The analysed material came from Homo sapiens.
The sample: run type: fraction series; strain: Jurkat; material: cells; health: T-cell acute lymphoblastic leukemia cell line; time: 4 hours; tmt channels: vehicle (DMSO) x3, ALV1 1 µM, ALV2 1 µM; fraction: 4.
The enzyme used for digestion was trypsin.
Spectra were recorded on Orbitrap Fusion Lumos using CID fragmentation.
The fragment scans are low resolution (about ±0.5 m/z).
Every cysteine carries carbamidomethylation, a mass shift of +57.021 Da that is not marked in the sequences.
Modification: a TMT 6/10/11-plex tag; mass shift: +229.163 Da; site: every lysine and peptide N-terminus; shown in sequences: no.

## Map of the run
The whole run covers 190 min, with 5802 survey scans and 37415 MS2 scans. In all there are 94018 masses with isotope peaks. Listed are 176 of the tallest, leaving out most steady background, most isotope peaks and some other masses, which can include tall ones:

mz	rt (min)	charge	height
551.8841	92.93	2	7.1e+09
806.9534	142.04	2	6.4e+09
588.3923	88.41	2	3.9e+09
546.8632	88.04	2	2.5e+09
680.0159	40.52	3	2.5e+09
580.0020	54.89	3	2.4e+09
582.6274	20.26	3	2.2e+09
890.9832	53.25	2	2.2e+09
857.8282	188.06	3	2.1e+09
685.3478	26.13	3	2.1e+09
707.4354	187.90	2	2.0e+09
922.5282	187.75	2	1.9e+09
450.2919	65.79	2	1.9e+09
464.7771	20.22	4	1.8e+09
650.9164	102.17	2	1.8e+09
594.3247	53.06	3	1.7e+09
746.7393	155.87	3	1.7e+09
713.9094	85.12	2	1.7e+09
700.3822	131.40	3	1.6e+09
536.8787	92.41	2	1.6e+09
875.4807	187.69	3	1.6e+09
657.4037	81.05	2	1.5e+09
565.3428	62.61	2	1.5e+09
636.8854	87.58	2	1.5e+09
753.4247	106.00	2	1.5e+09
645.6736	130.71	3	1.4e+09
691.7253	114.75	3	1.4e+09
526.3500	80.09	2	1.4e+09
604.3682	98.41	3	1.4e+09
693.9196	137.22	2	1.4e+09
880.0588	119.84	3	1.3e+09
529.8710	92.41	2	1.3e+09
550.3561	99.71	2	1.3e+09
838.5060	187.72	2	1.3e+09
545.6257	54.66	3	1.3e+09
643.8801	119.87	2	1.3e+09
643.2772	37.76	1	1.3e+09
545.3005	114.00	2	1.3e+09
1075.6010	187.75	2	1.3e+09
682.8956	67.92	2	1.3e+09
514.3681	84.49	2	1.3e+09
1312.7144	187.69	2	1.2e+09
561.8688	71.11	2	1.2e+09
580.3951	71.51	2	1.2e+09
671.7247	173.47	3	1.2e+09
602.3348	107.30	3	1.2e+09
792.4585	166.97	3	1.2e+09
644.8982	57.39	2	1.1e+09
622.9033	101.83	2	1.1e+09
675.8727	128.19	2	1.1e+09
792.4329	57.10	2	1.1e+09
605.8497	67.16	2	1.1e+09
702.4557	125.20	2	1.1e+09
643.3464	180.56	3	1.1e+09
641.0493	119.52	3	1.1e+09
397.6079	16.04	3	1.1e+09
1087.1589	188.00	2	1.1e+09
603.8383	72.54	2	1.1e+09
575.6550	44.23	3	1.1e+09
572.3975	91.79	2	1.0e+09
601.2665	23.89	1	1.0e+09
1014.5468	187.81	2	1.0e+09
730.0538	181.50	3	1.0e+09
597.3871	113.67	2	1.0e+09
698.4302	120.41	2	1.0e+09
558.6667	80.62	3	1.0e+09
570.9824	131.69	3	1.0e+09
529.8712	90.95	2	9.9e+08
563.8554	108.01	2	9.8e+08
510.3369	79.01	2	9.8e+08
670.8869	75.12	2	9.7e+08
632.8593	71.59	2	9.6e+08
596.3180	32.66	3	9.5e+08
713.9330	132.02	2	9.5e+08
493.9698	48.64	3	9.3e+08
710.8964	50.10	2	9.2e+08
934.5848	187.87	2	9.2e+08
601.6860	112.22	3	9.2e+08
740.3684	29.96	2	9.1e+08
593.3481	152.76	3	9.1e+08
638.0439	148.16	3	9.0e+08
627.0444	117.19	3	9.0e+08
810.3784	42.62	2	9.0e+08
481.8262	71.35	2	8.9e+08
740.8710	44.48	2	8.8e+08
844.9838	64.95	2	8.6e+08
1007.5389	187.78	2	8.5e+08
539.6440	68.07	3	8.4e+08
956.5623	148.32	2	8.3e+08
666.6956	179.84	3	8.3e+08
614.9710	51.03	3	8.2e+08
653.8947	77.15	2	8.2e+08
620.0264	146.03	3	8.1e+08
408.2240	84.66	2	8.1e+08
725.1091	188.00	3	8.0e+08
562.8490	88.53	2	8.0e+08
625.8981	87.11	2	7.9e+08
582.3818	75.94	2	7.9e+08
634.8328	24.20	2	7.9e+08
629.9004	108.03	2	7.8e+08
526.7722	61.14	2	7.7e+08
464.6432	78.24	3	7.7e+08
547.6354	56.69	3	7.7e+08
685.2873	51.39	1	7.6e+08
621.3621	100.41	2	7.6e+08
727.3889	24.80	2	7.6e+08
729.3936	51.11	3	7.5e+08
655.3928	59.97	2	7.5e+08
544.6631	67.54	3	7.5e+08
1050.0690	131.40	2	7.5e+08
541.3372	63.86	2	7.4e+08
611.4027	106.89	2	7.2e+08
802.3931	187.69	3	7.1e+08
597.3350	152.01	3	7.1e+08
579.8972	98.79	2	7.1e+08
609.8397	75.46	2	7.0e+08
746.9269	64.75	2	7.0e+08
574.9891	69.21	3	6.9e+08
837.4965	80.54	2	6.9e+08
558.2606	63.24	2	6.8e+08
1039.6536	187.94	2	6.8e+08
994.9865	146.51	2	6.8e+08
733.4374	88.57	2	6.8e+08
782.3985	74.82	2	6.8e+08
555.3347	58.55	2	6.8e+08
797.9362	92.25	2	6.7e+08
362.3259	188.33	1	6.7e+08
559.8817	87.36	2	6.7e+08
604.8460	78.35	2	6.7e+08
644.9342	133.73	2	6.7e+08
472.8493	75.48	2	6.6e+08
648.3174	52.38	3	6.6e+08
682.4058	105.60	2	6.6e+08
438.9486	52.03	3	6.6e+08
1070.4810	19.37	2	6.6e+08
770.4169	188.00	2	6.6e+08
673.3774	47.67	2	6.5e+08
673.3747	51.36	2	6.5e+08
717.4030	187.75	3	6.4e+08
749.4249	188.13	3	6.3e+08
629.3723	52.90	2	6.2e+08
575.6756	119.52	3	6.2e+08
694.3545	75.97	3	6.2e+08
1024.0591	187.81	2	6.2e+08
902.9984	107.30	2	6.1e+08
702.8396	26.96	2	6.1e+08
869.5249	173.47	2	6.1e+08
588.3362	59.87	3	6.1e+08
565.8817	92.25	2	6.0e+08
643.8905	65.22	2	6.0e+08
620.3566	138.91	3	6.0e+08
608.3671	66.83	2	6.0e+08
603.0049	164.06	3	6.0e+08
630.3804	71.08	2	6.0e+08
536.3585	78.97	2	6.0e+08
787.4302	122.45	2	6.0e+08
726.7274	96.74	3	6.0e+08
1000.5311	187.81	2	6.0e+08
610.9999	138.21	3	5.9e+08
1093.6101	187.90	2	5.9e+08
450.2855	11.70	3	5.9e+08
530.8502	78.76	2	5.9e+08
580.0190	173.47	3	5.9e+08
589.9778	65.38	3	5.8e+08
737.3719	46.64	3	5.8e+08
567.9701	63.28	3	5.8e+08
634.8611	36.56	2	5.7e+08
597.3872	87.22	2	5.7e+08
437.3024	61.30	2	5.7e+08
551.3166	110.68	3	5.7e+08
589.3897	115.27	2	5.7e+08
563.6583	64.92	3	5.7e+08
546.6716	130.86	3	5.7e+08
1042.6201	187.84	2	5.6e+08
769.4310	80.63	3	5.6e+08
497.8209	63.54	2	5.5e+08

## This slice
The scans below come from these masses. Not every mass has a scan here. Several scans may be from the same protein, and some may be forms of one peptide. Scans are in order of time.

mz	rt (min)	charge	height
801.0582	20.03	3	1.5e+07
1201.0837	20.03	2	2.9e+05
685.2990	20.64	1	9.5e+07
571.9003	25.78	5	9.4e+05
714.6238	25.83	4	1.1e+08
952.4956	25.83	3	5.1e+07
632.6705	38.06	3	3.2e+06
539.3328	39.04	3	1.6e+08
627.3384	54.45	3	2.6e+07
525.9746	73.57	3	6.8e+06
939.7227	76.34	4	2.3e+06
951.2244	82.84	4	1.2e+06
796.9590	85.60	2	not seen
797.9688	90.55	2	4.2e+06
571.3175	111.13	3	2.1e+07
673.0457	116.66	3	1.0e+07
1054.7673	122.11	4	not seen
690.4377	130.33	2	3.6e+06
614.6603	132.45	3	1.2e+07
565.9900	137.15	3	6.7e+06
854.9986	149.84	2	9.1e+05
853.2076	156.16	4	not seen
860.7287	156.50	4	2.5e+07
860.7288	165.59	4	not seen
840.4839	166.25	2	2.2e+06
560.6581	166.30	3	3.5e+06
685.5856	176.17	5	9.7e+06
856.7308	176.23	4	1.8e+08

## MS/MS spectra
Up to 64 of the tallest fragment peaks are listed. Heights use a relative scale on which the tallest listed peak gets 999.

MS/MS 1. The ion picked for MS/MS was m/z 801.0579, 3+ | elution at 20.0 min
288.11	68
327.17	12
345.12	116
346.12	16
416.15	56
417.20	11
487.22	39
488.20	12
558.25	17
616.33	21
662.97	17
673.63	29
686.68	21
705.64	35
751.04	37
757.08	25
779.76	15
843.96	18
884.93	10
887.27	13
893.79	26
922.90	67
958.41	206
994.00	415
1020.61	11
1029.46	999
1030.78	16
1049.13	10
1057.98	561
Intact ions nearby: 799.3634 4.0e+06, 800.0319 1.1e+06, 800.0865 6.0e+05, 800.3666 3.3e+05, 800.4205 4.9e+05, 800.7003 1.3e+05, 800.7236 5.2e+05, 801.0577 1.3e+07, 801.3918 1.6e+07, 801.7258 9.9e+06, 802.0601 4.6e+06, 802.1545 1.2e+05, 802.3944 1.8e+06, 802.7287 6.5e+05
Candidates, best first: {"QEEPPPGPQRPDQSAAAAGPGD": "probable, 90%"}
From: Telomerase RNA component interacting RNase (TRIR, Q9BQ61)
Fragment ions: 1029.46 = b18^2, 1057.98 = b19^2, 958.41 = y20^2 or b16^2, 345.12 = y4, 288.11 = y3, 922.90 = b15^2, 416.15 = y5, 673.63 = b10^2, 616.33 = b3, 558.25 = y7, 417.20 = y5 isotope

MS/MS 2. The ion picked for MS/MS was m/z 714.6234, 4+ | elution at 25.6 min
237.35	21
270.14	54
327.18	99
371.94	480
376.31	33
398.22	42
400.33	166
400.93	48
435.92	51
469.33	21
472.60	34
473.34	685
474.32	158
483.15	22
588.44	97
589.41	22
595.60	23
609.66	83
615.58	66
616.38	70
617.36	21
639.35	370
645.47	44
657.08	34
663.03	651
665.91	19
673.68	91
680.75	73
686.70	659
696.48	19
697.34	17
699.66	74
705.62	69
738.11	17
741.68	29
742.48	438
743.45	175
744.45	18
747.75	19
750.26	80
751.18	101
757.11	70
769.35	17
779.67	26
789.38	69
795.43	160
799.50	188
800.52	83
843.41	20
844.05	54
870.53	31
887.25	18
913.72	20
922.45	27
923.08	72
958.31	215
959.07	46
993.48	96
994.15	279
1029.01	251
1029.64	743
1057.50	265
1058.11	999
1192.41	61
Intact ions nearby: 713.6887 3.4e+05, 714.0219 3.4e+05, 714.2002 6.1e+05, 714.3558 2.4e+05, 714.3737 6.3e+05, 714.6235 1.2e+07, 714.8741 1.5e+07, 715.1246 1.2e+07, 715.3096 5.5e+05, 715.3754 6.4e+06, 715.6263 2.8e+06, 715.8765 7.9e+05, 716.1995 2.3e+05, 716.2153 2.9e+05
Relative to scan 1, this peptide measures about 454.31 Da heavier. Shared peaks include scan 1's b3, b10^2, b15^2, b18^2 and b19^2. Moved by the same mass: scan 1's y3 to 742.48 (y5 here), y4 to 799.50 (y6 here), y5 to 870.53 (y7 here).
Candidates, best first: {"QEEPPPGPQRPDQSAAAAGPGDPK": "confident, 99%"}
From: Telomerase RNA component interacting RNase (TRIR, Q9BQ61)
Fragment ions: 473.34 = y2, 371.94 = y5^2, 742.48 = y5, 1057.50 = b19^2, 1029.01 = b18^2, 958.31 = b16^2, 799.50 = y6, 743.45 = y5 isotope, 400.33 = y6^2, 474.32 = y2 isotope, 588.44 = y3, 993.48 = b17^2, 673.68 = b10^2, 800.52 = y6 isotope, 616.38 = b3, 1192.41 = b22^2, 435.92 = y7^2, 645.47 = y4, 376.31 = y1, 870.53 = y7, 922.45 = b15^2, 779.67 = b12^2, 589.41 = y3 isotope, 469.33 = b2-18, 237.35 = y2^2, 617.36 = b3 isotope, 843.41 = b13^2

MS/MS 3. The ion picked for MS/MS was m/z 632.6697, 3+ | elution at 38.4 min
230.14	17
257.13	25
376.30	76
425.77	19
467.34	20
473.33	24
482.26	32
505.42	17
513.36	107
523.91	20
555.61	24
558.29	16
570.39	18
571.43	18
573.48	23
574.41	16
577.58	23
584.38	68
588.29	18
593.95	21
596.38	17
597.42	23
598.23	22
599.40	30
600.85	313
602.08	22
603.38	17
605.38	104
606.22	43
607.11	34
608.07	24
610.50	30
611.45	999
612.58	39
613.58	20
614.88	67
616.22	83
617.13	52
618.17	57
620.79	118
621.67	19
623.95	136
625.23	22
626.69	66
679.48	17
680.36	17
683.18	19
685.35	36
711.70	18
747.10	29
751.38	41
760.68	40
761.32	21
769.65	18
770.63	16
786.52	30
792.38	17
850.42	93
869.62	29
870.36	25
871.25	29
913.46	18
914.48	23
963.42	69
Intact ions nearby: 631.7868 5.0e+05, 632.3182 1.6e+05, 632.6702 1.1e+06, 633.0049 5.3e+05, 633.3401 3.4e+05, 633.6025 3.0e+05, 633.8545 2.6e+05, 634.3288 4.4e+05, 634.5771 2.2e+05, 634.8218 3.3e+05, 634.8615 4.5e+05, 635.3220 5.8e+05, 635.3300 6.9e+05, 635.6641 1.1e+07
Candidates, best first: {"EDNYVIM(+15.99)TTAHK": "confident, 99%"}
From: Endoplasmic reticulum lectin 1 (ERLEC1, Q96DZ1)
Fragment ions: 513.36 = y2, 850.42 = b5, 376.30 = y1, 963.42 = b6, 584.38 = y3, 751.38 = b4, 685.35 = y4, 482.26 = b6^2, 786.52 = y5, 573.48 = y8^2

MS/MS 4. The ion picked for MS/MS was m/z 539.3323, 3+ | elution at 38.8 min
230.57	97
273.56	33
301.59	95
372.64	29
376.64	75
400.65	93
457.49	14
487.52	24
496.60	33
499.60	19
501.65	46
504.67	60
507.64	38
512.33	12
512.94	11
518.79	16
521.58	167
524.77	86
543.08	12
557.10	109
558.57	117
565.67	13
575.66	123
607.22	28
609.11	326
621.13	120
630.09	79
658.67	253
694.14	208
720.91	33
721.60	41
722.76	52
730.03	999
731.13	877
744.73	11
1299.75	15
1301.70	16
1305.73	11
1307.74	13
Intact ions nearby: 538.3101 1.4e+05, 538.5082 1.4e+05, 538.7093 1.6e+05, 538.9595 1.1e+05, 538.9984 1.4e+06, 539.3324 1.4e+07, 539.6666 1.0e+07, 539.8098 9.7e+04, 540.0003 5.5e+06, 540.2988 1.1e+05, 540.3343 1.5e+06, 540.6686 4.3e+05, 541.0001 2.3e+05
Candidates, best first: {"AAMGLGARGLLLSR picked at isotope +1": "possible, 50%", "something unlisted": "possible, 50%"}
From: 2-hydroxyacyl-CoA lyase 2 (ILVBL, A1L0T0), if the peptide is right
Fragment ions: 658.67 = y6, 621.13 = b11^2, 557.10 = y11^2, 301.59 = b1 or y5^2, 273.56 = a1, 372.64 = b2

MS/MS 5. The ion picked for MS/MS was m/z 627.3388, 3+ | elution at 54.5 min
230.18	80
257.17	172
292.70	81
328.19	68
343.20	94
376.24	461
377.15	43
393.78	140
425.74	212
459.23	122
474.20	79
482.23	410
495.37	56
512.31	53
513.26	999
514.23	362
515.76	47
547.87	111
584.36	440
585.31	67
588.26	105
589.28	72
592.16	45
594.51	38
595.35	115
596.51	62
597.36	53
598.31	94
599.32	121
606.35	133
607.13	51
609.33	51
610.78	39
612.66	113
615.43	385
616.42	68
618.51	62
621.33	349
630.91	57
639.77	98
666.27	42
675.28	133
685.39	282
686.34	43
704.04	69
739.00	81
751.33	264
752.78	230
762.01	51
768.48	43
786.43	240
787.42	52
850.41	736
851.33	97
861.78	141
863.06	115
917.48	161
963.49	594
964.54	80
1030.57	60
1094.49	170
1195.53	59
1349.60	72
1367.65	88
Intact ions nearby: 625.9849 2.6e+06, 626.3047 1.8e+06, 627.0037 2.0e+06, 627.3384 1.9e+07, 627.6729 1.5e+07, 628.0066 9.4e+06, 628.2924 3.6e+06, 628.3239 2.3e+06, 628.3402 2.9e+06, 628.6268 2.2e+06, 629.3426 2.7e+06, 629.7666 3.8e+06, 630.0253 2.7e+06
Against scan 3, this peptide measures about 15.99 Da lighter. The peaks in common include that scan's b5, b6, b6^2, y1, y2, y3, y4 and y5.
Candidates, best first: {"EDNYVIMTTAHK": "confident, 99%"}
From: Endoplasmic reticulum lectin 1 (ERLEC1, Q96DZ1)
Fragment ions: 513.26 = y2, 850.41 = b5, 963.49 = b6, 376.24 = y1, 584.36 = y3, 482.23 = b6^2, 514.23 = y2 isotope, 621.33 = prec-18^3, 685.39 = y4, 751.33 = b4, 786.43 = y5, 425.74 = b5^2 or y9-18^3, 257.17 = y2^2, 1094.49 = b7, 917.48 = y6, 393.78 = y5^2, 675.28 = b10-18^2, 459.23 = y6^2, 547.87 = b7^2, 588.26 = b3, 639.77 = b9-18^2, 851.33 = b5 isotope, 598.31 = b8^2, 343.20 = y4^2, 1367.65 = b10, 292.70 = y3^2, 964.54 = b6 isotope, 474.20 = b2, 1349.60 = b10-18, 704.04 = y10^2, 585.31 = y3 isotope, 1030.57 = y7, 1195.53 = b8, 495.37 = y2-18, 787.42 = y5 isotope, 515.76 = y7^2, 768.48 = y5-18, 686.34 = y4 isotope, 377.15 = y1 isotope

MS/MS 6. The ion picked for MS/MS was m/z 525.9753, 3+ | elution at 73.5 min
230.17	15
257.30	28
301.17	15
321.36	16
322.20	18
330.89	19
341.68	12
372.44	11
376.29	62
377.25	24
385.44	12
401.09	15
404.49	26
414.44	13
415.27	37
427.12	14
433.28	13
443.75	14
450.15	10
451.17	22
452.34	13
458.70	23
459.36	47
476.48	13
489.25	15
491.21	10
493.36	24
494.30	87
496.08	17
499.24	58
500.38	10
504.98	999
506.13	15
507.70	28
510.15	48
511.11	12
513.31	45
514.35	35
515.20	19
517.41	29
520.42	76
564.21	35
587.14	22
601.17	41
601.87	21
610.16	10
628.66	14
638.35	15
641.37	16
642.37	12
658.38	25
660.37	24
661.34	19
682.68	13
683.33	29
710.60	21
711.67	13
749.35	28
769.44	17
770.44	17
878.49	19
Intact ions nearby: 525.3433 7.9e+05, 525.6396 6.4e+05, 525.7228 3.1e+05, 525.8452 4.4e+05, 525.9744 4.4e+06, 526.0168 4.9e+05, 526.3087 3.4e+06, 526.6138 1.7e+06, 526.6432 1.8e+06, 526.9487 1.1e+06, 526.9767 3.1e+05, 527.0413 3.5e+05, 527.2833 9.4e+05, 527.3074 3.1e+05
Candidates, best first: {"AINLQM(+15.99)FHK": "confident, 99%"}
From: RUN and FYVE domain-containing protein 1 (RUFY1, Q96T51)
Fragment ions: 376.29 = y1, 513.31 = y2, 257.30 = y2^2, 404.49 = y4^2, 660.37 = y3, 458.70 = b6^2

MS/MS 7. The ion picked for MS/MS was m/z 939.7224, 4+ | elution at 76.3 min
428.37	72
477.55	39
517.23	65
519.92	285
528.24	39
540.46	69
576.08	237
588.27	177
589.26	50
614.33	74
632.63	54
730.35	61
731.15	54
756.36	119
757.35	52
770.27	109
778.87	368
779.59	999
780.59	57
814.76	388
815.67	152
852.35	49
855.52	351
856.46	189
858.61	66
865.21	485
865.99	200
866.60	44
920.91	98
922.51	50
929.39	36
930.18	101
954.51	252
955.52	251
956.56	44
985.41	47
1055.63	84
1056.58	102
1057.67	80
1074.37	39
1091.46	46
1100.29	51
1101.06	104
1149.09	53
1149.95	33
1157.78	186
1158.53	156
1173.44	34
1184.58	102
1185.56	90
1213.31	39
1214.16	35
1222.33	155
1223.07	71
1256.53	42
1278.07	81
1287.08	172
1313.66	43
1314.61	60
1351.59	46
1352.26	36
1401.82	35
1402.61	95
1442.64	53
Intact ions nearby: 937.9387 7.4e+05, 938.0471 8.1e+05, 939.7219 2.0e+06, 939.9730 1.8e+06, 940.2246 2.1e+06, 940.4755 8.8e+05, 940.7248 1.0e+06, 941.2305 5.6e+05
Candidates, best first: {"GTEAPAVVTEEED(-18.01)DDEETAPPVIAPRPDHTK": "unlikely, 30%", "GTEAPAVVTEEEDD(-18.01)DEETAPPVIAPRPDHTK": "unlikely, 20%", "GTEAPAVVTEEEDDD(-18.01)EETAPPVIAPRPDHTK": "unlikely, 20%", "GTEAPAVVTEEEDDDEET(-18.01)APPVIAPRPDHTK": "unlikely, 10%", "something unlisted": "unlikely, 20%"}
From: Serine/threonine-protein kinase PAK 2 (PAK2, Q13177), if the peptide is right
Fragment ions, taking the likeliest candidate: 865.21 = y14^2, 814.76 = y13^2 or y20^3, 778.87 = y12^2, 855.52 = b7, 954.51 = b8, 576.08 = y8^2, 856.46 = b7 isotope, 1157.78 = y19^2, 588.27 = b4, 1287.08 = y21^2, 1222.33 = y20^2, 756.36 = b6, 1184.58 = b10, 1185.56 = b10 isotope, 1055.63 = b9, 1278.07 = y21-17^2 or y21-18^2, 614.33 = y3, 540.46 = y7^2, 517.23 = b3, 730.35 = y11^2, 1442.64 = b12, 757.35 = b6 isotope, 589.26 = b4 isotope, 1091.46 = b19-18^2, 1313.66 = b11, 1401.82 = y23^2

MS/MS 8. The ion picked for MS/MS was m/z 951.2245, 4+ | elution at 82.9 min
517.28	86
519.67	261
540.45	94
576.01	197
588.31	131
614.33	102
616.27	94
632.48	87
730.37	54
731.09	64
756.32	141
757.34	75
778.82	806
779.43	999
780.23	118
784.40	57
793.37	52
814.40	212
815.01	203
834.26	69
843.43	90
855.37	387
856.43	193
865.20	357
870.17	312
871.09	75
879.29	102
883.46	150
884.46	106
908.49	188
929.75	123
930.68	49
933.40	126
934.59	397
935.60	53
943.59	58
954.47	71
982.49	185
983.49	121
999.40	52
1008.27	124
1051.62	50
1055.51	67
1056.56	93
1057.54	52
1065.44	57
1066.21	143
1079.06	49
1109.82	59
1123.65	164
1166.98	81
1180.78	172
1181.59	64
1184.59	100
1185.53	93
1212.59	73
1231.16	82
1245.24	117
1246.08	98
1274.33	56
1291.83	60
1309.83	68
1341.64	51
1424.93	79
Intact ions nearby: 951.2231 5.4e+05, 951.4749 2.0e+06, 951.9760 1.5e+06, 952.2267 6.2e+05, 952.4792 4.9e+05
Candidates, best first: {"GTEAPAVVT(+27.99)EEEDDDEETAPPVIAPRPDHTK": "possible, 50%", "GTEAPAVVTEEEDDDEET(+27.99)APPVIAPRPDHTK": "unlikely, 25%", "something unlisted": "unlikely, 25%"}
From: Serine/threonine-protein kinase PAK 2 (PAK2, Q13177), if the peptide is right
Fragment ions, taking the likeliest candidate: 779.43 = y12^2, 855.37 = b7, 865.20 = y14^2, 814.40 = y13^2, 576.01 = y8^2, 856.43 = b7 isotope, 908.49 = b15^2, 982.49 = y6, 1123.65 = b19^2, 756.32 = b6, 588.31 = b4, 929.75 = y15^2, 983.49 = y6 isotope, 614.33 = y3, 1184.59 = a10, 540.45 = y7^2, 632.48 = y9^2, 517.28 = b3, 1231.16 = y20^2, 1424.93 = y23^2, 757.34 = b6 isotope, 1212.59 = b10, 954.47 = b8, 1055.51 = a9, 1065.44 = b9-18, 730.37 = y11^2, 1341.64 = b11, 1051.62 = y17^2, 1079.06 = b18-18^2

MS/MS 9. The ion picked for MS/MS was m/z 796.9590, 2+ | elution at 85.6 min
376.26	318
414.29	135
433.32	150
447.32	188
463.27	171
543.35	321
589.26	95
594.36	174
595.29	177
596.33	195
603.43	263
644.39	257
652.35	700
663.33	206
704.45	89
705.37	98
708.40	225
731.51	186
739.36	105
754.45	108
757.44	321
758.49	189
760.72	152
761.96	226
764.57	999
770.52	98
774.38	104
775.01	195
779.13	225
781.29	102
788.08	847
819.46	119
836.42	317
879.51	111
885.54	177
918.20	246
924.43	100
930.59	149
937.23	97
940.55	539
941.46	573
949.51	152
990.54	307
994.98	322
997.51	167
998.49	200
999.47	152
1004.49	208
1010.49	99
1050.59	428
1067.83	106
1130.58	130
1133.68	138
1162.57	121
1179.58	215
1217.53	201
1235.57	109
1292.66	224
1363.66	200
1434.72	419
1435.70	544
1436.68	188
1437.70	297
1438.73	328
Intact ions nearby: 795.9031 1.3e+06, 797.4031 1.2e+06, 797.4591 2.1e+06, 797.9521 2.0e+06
Candidates, best first: {"ALETIQNMSK": "confident, 99%"}
From: 26S proteasome non-ATPase regulatory subunit 11 (PSMD11, O00231)
Fragment ions: 788.08 = prec-18^2, 1050.59 = y7, 757.44 = b5, 543.35 = b3, 376.26 = y1, 836.42 = y5, 644.39 = b4, 708.40 = y4, 1292.66 = y9, 1179.58 = y8, 1217.53 = b9, 758.49 = b5 isotope, 885.54 = b6, 594.36 = y3, 463.27 = y2, 949.51 = y6, 414.29 = b2, 1130.58 = b8, 1162.57 = y8-17, 819.46 = y5-17, 739.36 = b5-18

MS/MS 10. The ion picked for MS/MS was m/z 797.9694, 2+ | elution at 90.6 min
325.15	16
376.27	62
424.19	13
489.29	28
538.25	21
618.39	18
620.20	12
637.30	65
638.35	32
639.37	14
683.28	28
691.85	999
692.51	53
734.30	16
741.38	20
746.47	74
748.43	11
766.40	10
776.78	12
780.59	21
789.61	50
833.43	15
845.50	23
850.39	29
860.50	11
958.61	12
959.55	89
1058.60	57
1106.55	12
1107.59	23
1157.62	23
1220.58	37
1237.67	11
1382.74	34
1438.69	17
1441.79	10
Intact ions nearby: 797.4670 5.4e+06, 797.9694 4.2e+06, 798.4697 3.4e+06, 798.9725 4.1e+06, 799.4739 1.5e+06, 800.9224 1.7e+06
Candidates, best first: {"YAGRQTEALK": "possible, 50%", "something unlisted": "possible, 50%"}
From: 26S proteasome non-ATPase regulatory subunit 11 (PSMD11, O00231), if the peptide is right
Fragment ions: 376.27 = y1, 489.29 = y2, 1106.55 = b8

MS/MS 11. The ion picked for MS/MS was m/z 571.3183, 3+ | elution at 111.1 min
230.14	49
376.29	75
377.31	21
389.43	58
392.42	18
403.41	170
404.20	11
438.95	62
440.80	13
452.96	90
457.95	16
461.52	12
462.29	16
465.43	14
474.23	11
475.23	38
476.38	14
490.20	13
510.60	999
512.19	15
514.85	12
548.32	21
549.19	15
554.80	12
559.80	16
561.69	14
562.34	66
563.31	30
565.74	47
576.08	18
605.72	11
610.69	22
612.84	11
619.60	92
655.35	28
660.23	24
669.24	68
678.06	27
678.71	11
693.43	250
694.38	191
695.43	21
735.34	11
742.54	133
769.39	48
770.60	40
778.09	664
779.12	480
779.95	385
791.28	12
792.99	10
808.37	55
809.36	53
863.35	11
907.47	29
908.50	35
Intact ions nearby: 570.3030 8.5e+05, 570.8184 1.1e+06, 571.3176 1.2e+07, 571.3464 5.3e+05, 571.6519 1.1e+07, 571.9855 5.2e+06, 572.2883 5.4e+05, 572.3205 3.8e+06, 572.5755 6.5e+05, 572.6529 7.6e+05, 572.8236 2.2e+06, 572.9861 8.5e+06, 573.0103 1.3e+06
Candidates, best first: none found

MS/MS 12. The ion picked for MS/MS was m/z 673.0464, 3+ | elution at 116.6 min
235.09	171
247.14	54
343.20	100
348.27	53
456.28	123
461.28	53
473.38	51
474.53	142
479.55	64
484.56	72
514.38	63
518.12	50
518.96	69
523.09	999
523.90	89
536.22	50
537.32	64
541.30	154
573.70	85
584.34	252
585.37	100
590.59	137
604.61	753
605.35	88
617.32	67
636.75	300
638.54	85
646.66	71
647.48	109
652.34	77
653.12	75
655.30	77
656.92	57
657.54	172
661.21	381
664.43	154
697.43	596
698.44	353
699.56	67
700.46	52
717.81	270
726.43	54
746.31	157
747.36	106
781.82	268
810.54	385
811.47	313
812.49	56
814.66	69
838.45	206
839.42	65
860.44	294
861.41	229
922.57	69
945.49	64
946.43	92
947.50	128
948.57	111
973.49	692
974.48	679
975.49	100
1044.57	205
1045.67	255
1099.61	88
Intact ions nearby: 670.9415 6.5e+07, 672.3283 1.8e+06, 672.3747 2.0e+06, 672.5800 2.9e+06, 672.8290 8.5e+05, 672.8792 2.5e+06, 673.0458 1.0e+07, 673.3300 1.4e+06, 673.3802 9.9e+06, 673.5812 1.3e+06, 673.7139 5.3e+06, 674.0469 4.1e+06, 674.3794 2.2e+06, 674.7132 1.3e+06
Candidates, best first: {"CQVEGGLPHILQLPAR": "confident, 99%"}
From: Isoform 2 of F-box only protein 44 (FBXO44, Q9H4M3-2)
Fragment ions: 523.09 = y9^2, 604.61 = b9^2, 973.49 = b7, 697.43 = y6, 810.54 = y7, 661.21 = b10^2, 698.44 = y6 isotope, 636.75 = y12^2, 860.44 = b6, 717.81 = b11^2, 781.82 = b12^2, 584.34 = y5, 838.45 = b13^2, 1044.57 = y9, 746.31 = b4, 474.53 = y8^2, 947.50 = y8, 456.28 = y4, 343.20 = y3, 585.37 = y5 isotope, 814.66 = y15^2, 617.32 = b3, 945.49 = a7, 518.12 = b2

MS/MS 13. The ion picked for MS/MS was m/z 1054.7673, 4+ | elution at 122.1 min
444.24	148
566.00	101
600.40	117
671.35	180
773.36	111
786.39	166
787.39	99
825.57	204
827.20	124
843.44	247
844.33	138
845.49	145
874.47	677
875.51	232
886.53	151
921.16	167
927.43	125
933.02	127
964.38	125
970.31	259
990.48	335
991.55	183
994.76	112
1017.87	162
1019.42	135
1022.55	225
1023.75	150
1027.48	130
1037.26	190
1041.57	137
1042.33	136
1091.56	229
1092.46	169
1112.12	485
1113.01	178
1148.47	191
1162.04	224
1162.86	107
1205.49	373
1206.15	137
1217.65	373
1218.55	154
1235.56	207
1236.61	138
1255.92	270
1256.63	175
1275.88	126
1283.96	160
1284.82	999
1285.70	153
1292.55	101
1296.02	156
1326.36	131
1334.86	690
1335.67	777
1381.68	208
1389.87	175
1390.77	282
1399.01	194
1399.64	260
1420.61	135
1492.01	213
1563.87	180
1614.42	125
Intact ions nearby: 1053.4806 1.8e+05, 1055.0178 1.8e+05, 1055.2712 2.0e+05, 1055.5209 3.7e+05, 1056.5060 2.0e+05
Candidates, best first: {"VDGVADGFTGSGQQTGTSVEQTVIAQSQHHQQFLDASR": "confident, 99%"}
From: Isoform 2 of Transcription factor RFX3 (RFX3, P48380-2) (or a close relative)
Fragment ions: 1334.86 = y24^2, 1112.12 = y19^2, 1205.49 = y21^2, 990.48 = b8, 1255.92 = y22^2, 843.44 = b7, 1091.56 = b9, 1162.04 = y20^2, 1235.56 = b11, 1399.01 = y25^2, 1148.47 = b10, 991.55 = b8 isotope, 671.35 = b5, 1092.46 = b9 isotope, 786.39 = b6, 444.24 = b2, 1236.61 = b11 isotope, 844.33 = b7 isotope, 1420.61 = b13, 933.02 = y16^2 or y25^3, 964.38 = y8, 600.40 = b4, 994.76 = y27^3, 1292.55 = b12, 787.39 = b6 isotope

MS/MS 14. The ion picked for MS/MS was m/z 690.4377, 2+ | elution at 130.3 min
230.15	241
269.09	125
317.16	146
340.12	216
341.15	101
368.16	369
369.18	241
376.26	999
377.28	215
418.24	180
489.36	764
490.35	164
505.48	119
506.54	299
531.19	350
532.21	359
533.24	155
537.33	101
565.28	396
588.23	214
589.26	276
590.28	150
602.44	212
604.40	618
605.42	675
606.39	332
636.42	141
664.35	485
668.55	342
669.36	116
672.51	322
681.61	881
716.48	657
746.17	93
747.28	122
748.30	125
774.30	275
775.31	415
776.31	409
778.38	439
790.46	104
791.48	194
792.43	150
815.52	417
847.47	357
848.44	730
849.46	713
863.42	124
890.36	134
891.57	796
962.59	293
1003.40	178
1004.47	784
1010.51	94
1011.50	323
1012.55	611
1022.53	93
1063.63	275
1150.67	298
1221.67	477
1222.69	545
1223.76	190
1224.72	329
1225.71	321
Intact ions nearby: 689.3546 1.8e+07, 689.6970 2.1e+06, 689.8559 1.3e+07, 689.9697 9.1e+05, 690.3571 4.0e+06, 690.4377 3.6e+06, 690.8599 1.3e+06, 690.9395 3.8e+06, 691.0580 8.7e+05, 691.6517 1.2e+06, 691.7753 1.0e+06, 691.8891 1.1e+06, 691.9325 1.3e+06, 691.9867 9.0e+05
Candidates, best first: {"STFVNILK": "confident, 99%"}
From: Deoxycytidine kinase (DCK, P27707)
Fragment ions: 376.26 = y1, 681.61 = prec-18^2, 891.57 = b6, 1004.47 = b7, 489.36 = y2, 716.48 = y4, 664.35 = b4, 778.38 = b5, 815.52 = y5, 565.28 = b3, 962.59 = y6, 1063.63 = y7, 377.28 = y1 isotope, 602.44 = y3, 418.24 = b2, 490.35 = y2 isotope, 317.16 = b1, 537.33 = a3

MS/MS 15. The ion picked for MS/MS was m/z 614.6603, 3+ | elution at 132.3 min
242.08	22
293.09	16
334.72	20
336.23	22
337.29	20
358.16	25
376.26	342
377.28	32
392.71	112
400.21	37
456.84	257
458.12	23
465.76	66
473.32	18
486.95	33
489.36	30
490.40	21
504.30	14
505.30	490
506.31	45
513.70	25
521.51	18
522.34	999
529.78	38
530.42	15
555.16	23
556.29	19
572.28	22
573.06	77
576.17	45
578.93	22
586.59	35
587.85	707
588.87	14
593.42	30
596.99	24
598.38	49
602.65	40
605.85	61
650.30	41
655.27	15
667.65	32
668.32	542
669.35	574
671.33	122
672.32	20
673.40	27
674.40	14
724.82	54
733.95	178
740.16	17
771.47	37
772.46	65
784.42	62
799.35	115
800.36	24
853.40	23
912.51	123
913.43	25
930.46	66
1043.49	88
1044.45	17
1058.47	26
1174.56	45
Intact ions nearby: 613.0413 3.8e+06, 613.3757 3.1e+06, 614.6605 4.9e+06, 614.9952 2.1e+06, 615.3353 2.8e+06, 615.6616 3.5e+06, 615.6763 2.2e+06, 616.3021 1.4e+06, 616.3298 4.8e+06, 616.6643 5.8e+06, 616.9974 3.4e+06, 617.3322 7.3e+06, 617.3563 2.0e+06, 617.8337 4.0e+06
Candidates, best first: {"NGGNVLQMMYEK": "confident, 99%"}
From: Deoxycytidine kinase (DCK, P27707)
Fragment ions: 522.34 = b8^2, 587.85 = b9^2, 669.35 = b10^2, 668.32 = y3, 505.30 = y2, 376.26 = y1, 456.84 = b7^2, 733.95 = b11^2, 912.51 = b7, 671.33 = b5, 799.35 = y4, 392.71 = b6^2, 1043.49 = b8, 930.46 = y5, 465.76 = y5^2, 784.42 = b6, 724.82 = b11-18^2, 1174.56 = b9, 506.31 = y2 isotope, 650.30 = y3-18, 529.78 = y6^2, 400.21 = y4^2, 377.28 = y1 isotope, 1058.47 = y6, 800.36 = y4 isotope, 458.12 = b3, 572.28 = b4, 334.72 = y3^2, 672.32 = b5 isotope, 1044.45 = b8 isotope

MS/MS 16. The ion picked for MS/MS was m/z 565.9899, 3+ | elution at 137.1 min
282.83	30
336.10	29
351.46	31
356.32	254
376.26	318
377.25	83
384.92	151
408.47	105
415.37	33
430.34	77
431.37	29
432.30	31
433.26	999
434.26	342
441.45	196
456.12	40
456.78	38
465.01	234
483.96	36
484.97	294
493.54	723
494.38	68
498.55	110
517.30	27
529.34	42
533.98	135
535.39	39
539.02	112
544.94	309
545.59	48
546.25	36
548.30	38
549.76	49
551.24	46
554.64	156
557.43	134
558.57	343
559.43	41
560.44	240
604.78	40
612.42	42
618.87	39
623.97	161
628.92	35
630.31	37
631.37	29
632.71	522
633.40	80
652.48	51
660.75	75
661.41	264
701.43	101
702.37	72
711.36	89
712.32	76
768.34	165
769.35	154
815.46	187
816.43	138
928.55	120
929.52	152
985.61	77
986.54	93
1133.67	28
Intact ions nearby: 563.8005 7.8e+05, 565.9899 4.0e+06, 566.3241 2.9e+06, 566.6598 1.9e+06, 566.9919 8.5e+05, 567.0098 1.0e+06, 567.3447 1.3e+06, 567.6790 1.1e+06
Candidates, best first: {"SLSLANLGM(+15.99)MGK": "likely, 70%", "SLSLANLGMM(+15.99)GK": "unlikely, 25%"}
From: F-box/LRR-repeat protein 18 (FBXL18, Q96ME1)
Fragment ions, taking the likeliest candidate: 433.26 = y2, 493.54 = b8^2, 632.71 = b10^2, 434.26 = y2 isotope, 376.26 = y1, 356.32 = y4^2, 465.01 = b7^2, 441.45 = y6^2, 815.46 = b6, 768.34 = y5, 384.92 = y5^2, 533.98 = y8^2, 928.55 = b7, 498.55 = y7^2, 408.47 = b6^2, 701.43 = b5, 711.36 = y4, 377.25 = y1 isotope, 985.61 = b8, 430.34 = b2, 660.75 = b11^2, 612.42 = b4-18, 630.31 = b4, 282.83 = y3^2, 431.37 = b2 isotope, 517.30 = b3

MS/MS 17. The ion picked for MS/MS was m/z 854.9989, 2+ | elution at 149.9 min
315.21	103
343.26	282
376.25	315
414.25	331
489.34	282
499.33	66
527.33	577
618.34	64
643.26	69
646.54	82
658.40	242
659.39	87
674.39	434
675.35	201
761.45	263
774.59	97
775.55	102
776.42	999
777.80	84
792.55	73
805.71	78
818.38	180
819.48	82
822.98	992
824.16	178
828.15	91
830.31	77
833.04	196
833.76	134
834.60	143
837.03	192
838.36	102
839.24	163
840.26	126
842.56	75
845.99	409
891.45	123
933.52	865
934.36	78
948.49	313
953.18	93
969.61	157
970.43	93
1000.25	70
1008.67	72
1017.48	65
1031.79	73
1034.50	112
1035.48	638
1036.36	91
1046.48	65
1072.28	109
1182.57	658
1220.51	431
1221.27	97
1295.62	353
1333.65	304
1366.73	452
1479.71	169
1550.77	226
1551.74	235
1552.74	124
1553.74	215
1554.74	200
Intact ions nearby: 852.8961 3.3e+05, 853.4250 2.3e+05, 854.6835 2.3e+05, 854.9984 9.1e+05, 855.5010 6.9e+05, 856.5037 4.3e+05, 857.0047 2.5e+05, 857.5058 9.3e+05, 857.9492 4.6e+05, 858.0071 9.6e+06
Candidates, best first: {"LALFSGDTGEIK": "confident, 99%"}
From: RuvB-like 2 (RUVBL2, Q9Y230)
Fragment ions: 776.42 = y5, 933.52 = b7, 1182.57 = y9, 1035.48 = y8, 527.33 = b3, 1366.73 = y11, 674.39 = b4, 1220.51 = b10, 845.99 = prec-18^2, 1295.62 = y10, 414.25 = b2, 376.25 = y1, 948.49 = y7, 1333.65 = b11, 343.26 = b1, 489.34 = y2, 761.45 = b5, 658.40 = y4-17, 675.35 = y4, 818.38 = b6, 891.45 = y6, 1034.50 = b8, 315.21 = a1, 1036.36 = y8 isotope, 659.39 = y4-17 isotope, 819.48 = b6 isotope, 934.36 = b7 isotope, 499.33 = a3, 1017.48 = y8-18, 618.34 = y3

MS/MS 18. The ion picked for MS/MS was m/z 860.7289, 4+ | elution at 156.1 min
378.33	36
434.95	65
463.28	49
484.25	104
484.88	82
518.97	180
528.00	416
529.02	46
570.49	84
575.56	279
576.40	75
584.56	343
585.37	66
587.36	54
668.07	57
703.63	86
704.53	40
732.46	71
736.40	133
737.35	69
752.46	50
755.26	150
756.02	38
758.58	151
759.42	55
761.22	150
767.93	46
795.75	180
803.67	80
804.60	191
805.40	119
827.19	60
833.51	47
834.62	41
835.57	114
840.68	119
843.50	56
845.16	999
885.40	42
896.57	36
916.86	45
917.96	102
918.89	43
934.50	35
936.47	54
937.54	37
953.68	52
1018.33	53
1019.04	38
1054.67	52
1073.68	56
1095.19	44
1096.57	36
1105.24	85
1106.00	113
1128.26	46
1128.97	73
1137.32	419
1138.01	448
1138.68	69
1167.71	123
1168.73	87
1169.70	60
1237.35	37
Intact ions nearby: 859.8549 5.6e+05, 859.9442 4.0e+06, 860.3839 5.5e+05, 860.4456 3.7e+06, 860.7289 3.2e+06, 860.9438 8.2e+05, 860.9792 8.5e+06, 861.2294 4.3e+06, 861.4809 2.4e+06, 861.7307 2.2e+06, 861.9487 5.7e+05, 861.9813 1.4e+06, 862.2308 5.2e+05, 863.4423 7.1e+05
Candidates, best first: {"KPALVSIPEDVVQAEAGGM(+15.99)HTVCLSK": "confident, 99%"}
From: Regulator of chromosome condensation (RCC1, P18754)
Fragment ions: 845.16 = b12-18^2, 1137.32 = y19^2, 528.00 = b6^2, 584.56 = b7^2, 804.60 = b11^2, 758.58 = y19^3, 755.26 = b10^2 or b3, 736.40 = y4, 1167.71 = b7, 835.57 = y5, 484.25 = b5^2, 917.96 = b13^2, 1168.73 = b7 isotope, 703.63 = y11^2, 803.67 = y13^2, 737.35 = y4 isotope, 587.36 = b1, 936.47 = y6, 1018.33 = b15^2, 1054.67 = b6, 953.68 = b14^2, 463.28 = y2, 916.86 = y15^2, 1237.35 = y21^2, 937.54 = y6 isotope, 378.33 = b3^2

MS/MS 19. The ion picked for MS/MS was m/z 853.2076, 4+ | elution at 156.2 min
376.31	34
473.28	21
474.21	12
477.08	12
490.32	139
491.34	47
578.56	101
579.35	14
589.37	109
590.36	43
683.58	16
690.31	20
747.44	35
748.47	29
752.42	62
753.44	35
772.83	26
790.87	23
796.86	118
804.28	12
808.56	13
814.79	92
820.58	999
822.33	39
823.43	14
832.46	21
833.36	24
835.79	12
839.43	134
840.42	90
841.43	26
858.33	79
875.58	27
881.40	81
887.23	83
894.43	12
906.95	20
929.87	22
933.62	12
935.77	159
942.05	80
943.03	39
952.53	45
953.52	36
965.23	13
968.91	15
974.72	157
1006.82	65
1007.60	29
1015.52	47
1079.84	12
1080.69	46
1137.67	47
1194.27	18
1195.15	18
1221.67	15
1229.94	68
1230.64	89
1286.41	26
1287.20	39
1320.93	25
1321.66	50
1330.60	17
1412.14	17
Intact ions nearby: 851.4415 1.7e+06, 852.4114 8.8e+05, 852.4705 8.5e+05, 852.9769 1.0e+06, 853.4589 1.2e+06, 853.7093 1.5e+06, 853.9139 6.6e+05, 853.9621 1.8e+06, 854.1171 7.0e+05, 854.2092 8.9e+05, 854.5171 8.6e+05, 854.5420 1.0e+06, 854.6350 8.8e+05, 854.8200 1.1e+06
Candidates, best first: {"EDKPQVPLESDSVEFNNAISYVNK": "confident, 99%"}
From: Paired amphipathic helix protein Sin3b (SIN3B, O75182)
Fragment ions: 490.32 = y2, 839.43 = y5, 589.37 = y3, 578.56 = b6^2, 840.42 = y5 isotope, 942.05 = b13^2, 752.42 = y4, 491.34 = y2 isotope, 952.53 = y6, 590.36 = y3 isotope, 753.44 = y4 isotope, 376.31 = y1, 1286.41 = b19^2, 473.28 = y2-17

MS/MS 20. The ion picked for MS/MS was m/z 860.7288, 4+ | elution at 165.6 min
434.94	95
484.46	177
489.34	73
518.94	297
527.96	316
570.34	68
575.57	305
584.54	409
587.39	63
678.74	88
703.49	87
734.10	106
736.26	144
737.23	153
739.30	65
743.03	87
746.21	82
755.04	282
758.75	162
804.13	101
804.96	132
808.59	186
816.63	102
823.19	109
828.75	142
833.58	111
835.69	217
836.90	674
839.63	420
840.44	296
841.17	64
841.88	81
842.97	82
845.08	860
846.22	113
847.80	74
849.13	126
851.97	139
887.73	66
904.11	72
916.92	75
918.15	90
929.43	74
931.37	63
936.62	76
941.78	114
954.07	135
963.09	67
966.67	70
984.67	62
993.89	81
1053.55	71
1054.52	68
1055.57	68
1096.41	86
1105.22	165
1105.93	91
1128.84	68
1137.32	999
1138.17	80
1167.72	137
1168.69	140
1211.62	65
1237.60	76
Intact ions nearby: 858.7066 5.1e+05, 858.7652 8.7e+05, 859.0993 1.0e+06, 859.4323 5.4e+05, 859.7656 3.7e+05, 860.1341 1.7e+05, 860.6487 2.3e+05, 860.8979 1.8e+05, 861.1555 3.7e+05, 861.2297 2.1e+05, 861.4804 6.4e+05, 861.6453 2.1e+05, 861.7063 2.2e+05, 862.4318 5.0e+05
The same precursor as scan 18, but 9 min later. Recurring here: scan 18's b7^2, b13^2, b14^2, y4, y6, y11^2, y15^2 and y19^2.
Candidates, best first: {"KPALVSIPEDVVQAEAGGM(+15.99)HTVCLSK": "confident, 99%"}
From: Regulator of chromosome condensation (RCC1, P18754)
Fragment ions: 1137.32 = y19^2, 584.54 = b7^2, 527.96 = b6^2, 755.04 = b10^2, 835.69 = b20^3 or y5, 484.46 = b5^2, 736.26 = y4, 1167.72 = b7, 954.07 = b14^2, 434.94 = b4^2, 918.15 = b13^2, 703.49 = y11^2, 936.62 = y6, 916.92 = y15^2, 1053.55 = b16^2, 966.67 = y16^2, 1055.57 = y7-18, 587.39 = b1

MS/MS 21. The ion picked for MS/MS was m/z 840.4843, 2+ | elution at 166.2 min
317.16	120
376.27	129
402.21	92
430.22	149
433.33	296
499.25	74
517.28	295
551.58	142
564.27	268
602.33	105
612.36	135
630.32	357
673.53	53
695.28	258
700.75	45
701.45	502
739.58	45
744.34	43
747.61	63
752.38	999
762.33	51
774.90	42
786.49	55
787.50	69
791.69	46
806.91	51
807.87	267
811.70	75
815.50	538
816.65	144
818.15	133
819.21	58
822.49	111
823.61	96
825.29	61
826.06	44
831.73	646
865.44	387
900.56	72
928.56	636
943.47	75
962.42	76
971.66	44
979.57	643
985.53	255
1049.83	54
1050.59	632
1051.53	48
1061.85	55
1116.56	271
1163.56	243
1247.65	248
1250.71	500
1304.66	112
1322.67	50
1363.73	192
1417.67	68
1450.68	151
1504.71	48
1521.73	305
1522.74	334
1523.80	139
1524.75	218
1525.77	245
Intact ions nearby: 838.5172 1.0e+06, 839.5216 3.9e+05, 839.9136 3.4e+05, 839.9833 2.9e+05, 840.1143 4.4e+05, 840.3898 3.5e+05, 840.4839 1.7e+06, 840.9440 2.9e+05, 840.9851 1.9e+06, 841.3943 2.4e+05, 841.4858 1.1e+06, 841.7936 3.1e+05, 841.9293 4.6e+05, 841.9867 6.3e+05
Candidates, best first: {"SLSLANLGMMGK": "confident, 99%"}
From: F-box/LRR-repeat protein 18 (FBXL18, Q96ME1)
Fragment ions: 752.38 = y5, 831.73 = prec-18^2, 979.57 = y7, 928.56 = b7, 1050.59 = y8, 815.50 = b6, 701.45 = b5, 1250.71 = y10, 865.44 = y6, 630.32 = b4, 433.33 = y2 or y6^2, 517.28 = b3, 1116.56 = b9, 564.27 = y3, 695.28 = y4, 985.53 = b8, 1247.65 = b10, 1163.56 = y9, 1363.73 = y11, 430.22 = b2, 816.65 = b6 isotope, 612.36 = b4-18, 376.27 = y1, 317.16 = b1, 1304.66 = b11, 602.33 = a4, 402.21 = a2, 962.42 = y7-17, 499.25 = b3-18, 900.56 = a7, 787.50 = a6, 1051.53 = y8 isotope

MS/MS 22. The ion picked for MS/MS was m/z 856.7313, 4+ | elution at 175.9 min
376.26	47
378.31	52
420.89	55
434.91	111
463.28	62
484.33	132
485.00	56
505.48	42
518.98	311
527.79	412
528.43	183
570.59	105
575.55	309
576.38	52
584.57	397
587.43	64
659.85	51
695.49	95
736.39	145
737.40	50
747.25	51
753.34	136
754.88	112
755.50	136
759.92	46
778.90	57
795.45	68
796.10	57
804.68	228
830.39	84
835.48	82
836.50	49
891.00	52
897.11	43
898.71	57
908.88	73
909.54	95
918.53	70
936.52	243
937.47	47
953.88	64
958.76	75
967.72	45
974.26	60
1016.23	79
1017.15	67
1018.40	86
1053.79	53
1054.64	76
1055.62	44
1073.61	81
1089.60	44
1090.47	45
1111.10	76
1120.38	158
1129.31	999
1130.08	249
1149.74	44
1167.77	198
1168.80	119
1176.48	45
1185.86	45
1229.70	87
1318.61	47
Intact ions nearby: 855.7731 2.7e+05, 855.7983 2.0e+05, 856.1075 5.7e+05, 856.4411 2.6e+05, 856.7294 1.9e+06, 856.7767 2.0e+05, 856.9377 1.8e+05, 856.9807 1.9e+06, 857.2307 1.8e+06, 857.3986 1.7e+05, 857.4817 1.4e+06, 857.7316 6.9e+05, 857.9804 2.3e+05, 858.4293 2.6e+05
Compared with scan 20, this peptide measures about 15.99 Da lighter. The peaks in common include scan 20's b5^2, b6^2, b7, b7^2, b10^2, b16^2, y4 and y6. Moved by the same mass, divided by the ion's charge: that scan's y11^2 to 695.49, y19^2 to 1129.31.
Candidates, best first: {"KPALVSIPEDVVQAEAGGMHTVCLSK": "confident, 99%"}
From: Regulator of chromosome condensation (RCC1, P18754)
Fragment ions: 1129.31 = y19^2, 527.79 = b6^2, 584.57 = b7^2, 518.98 = b6-18^2, 575.55 = b7-18^2, 936.52 = y6, 804.68 = b11^2, 1167.77 = b7, 736.39 = y4, 755.50 = b3, 753.34 = y19^3, 484.33 = b5^2, 1168.80 = b7 isotope, 754.88 = b10^2, 434.91 = b4^2, 695.49 = y11^2, 1018.40 = b15^2, 830.39 = b20^3, 835.48 = y5, 1073.61 = y7, 1016.23 = y17^2, 1054.64 = b6, 587.43 = b1, 463.28 = y2, 1053.79 = b16^2, 378.31 = b3^2, 659.85 = y10^2, 836.50 = y5 isotope, 937.47 = y6 isotope, 1318.61 = y10, 376.26 = y1, 759.92 = y12^2, 967.72 = b5, 1149.74 = b7-18

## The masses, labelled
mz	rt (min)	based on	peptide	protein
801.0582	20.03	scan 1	QEEPPPGPQRPDQSAAAAGPGD	TRIR
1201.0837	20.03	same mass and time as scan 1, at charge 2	QEEPPPGPQRPDQSAAAAGPGD	TRIR
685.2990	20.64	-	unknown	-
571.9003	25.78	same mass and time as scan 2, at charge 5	QEEPPPGPQRPDQSAAAAGPGDPK	TRIR
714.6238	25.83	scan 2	QEEPPPGPQRPDQSAAAAGPGDPK	TRIR
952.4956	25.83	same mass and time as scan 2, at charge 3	QEEPPPGPQRPDQSAAAAGPGDPK	TRIR
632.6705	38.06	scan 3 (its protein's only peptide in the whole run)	EDNYVIM(+15.99)TTAHK	ERLEC1 (rests on one peptide)
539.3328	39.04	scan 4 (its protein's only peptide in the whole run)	AAMGLGARGLLLSR picked at isotope +1 (only a guess)	ILVBL, if the peptide is right (rests on one peptide)
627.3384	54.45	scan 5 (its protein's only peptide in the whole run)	EDNYVIMTTAHK	ERLEC1 (rests on one peptide)
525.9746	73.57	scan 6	AINLQM(+15.99)FHK	RUFY1
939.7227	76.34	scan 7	GTEAPAVVTEEED(-18.01)DDEETAPPVIAPRPDHTK (only a guess)	PAK2, if the peptide is right
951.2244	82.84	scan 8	GTEAPAVVT(+27.99)EEEDDDEETAPPVIAPRPDHTK (uncertain)	PAK2, if the peptide is right
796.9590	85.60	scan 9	ALETIQNMSK	PSMD11
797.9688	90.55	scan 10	YAGRQTEALK (only a guess)	PSMD11, if the peptide is right
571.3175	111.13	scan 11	unknown	-
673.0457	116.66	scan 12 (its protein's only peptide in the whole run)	CQVEGGLPHILQLPAR	FBXO44 (rests on one peptide)
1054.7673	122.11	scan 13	VDGVADGFTGSGQQTGTSVEQTVIAQSQHHQQFLDASR	RFX3 (or a close relative)
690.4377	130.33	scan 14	STFVNILK	DCK
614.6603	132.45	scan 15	NGGNVLQMMYEK	DCK
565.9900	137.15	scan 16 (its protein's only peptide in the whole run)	SLSLANLGM(+15.99)MGK (site uncertain)	FBXL18 (rests on one peptide)
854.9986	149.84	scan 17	LALFSGDTGEIK	RUVBL2
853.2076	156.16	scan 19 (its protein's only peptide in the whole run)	EDKPQVPLESDSVEFNNAISYVNK	SIN3B (rests on one peptide)
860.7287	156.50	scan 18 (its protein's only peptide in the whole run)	KPALVSIPEDVVQAEAGGM(+15.99)HTVCLSK	RCC1 (rests on one peptide)
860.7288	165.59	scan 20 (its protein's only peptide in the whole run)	KPALVSIPEDVVQAEAGGM(+15.99)HTVCLSK	RCC1 (rests on one peptide)
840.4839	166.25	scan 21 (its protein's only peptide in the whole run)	SLSLANLGMMGK	FBXL18 (rests on one peptide)
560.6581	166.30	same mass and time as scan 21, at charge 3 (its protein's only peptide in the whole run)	SLSLANLGMMGK	FBXL18 (rests on one peptide)
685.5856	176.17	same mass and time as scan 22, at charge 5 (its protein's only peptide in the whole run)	KPALVSIPEDVVQAEAGGMHTVCLSK	RCC1 (rests on one peptide)
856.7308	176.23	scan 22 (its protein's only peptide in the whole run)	KPALVSIPEDVVQAEAGGMHTVCLSK	RCC1 (rests on one peptide)

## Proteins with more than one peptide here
- Scans 1 and 2: 2 peptides of Telomerase RNA component interacting RNase (TRIR, Q9BQ61). These scans cover residues 81-104 of its 176 residues.
- Scans 14 and 15: 2 peptides of Deoxycytidine kinase (DCK, P27707). These scans cover residues 35-42 and 77-88 of its 260 residues.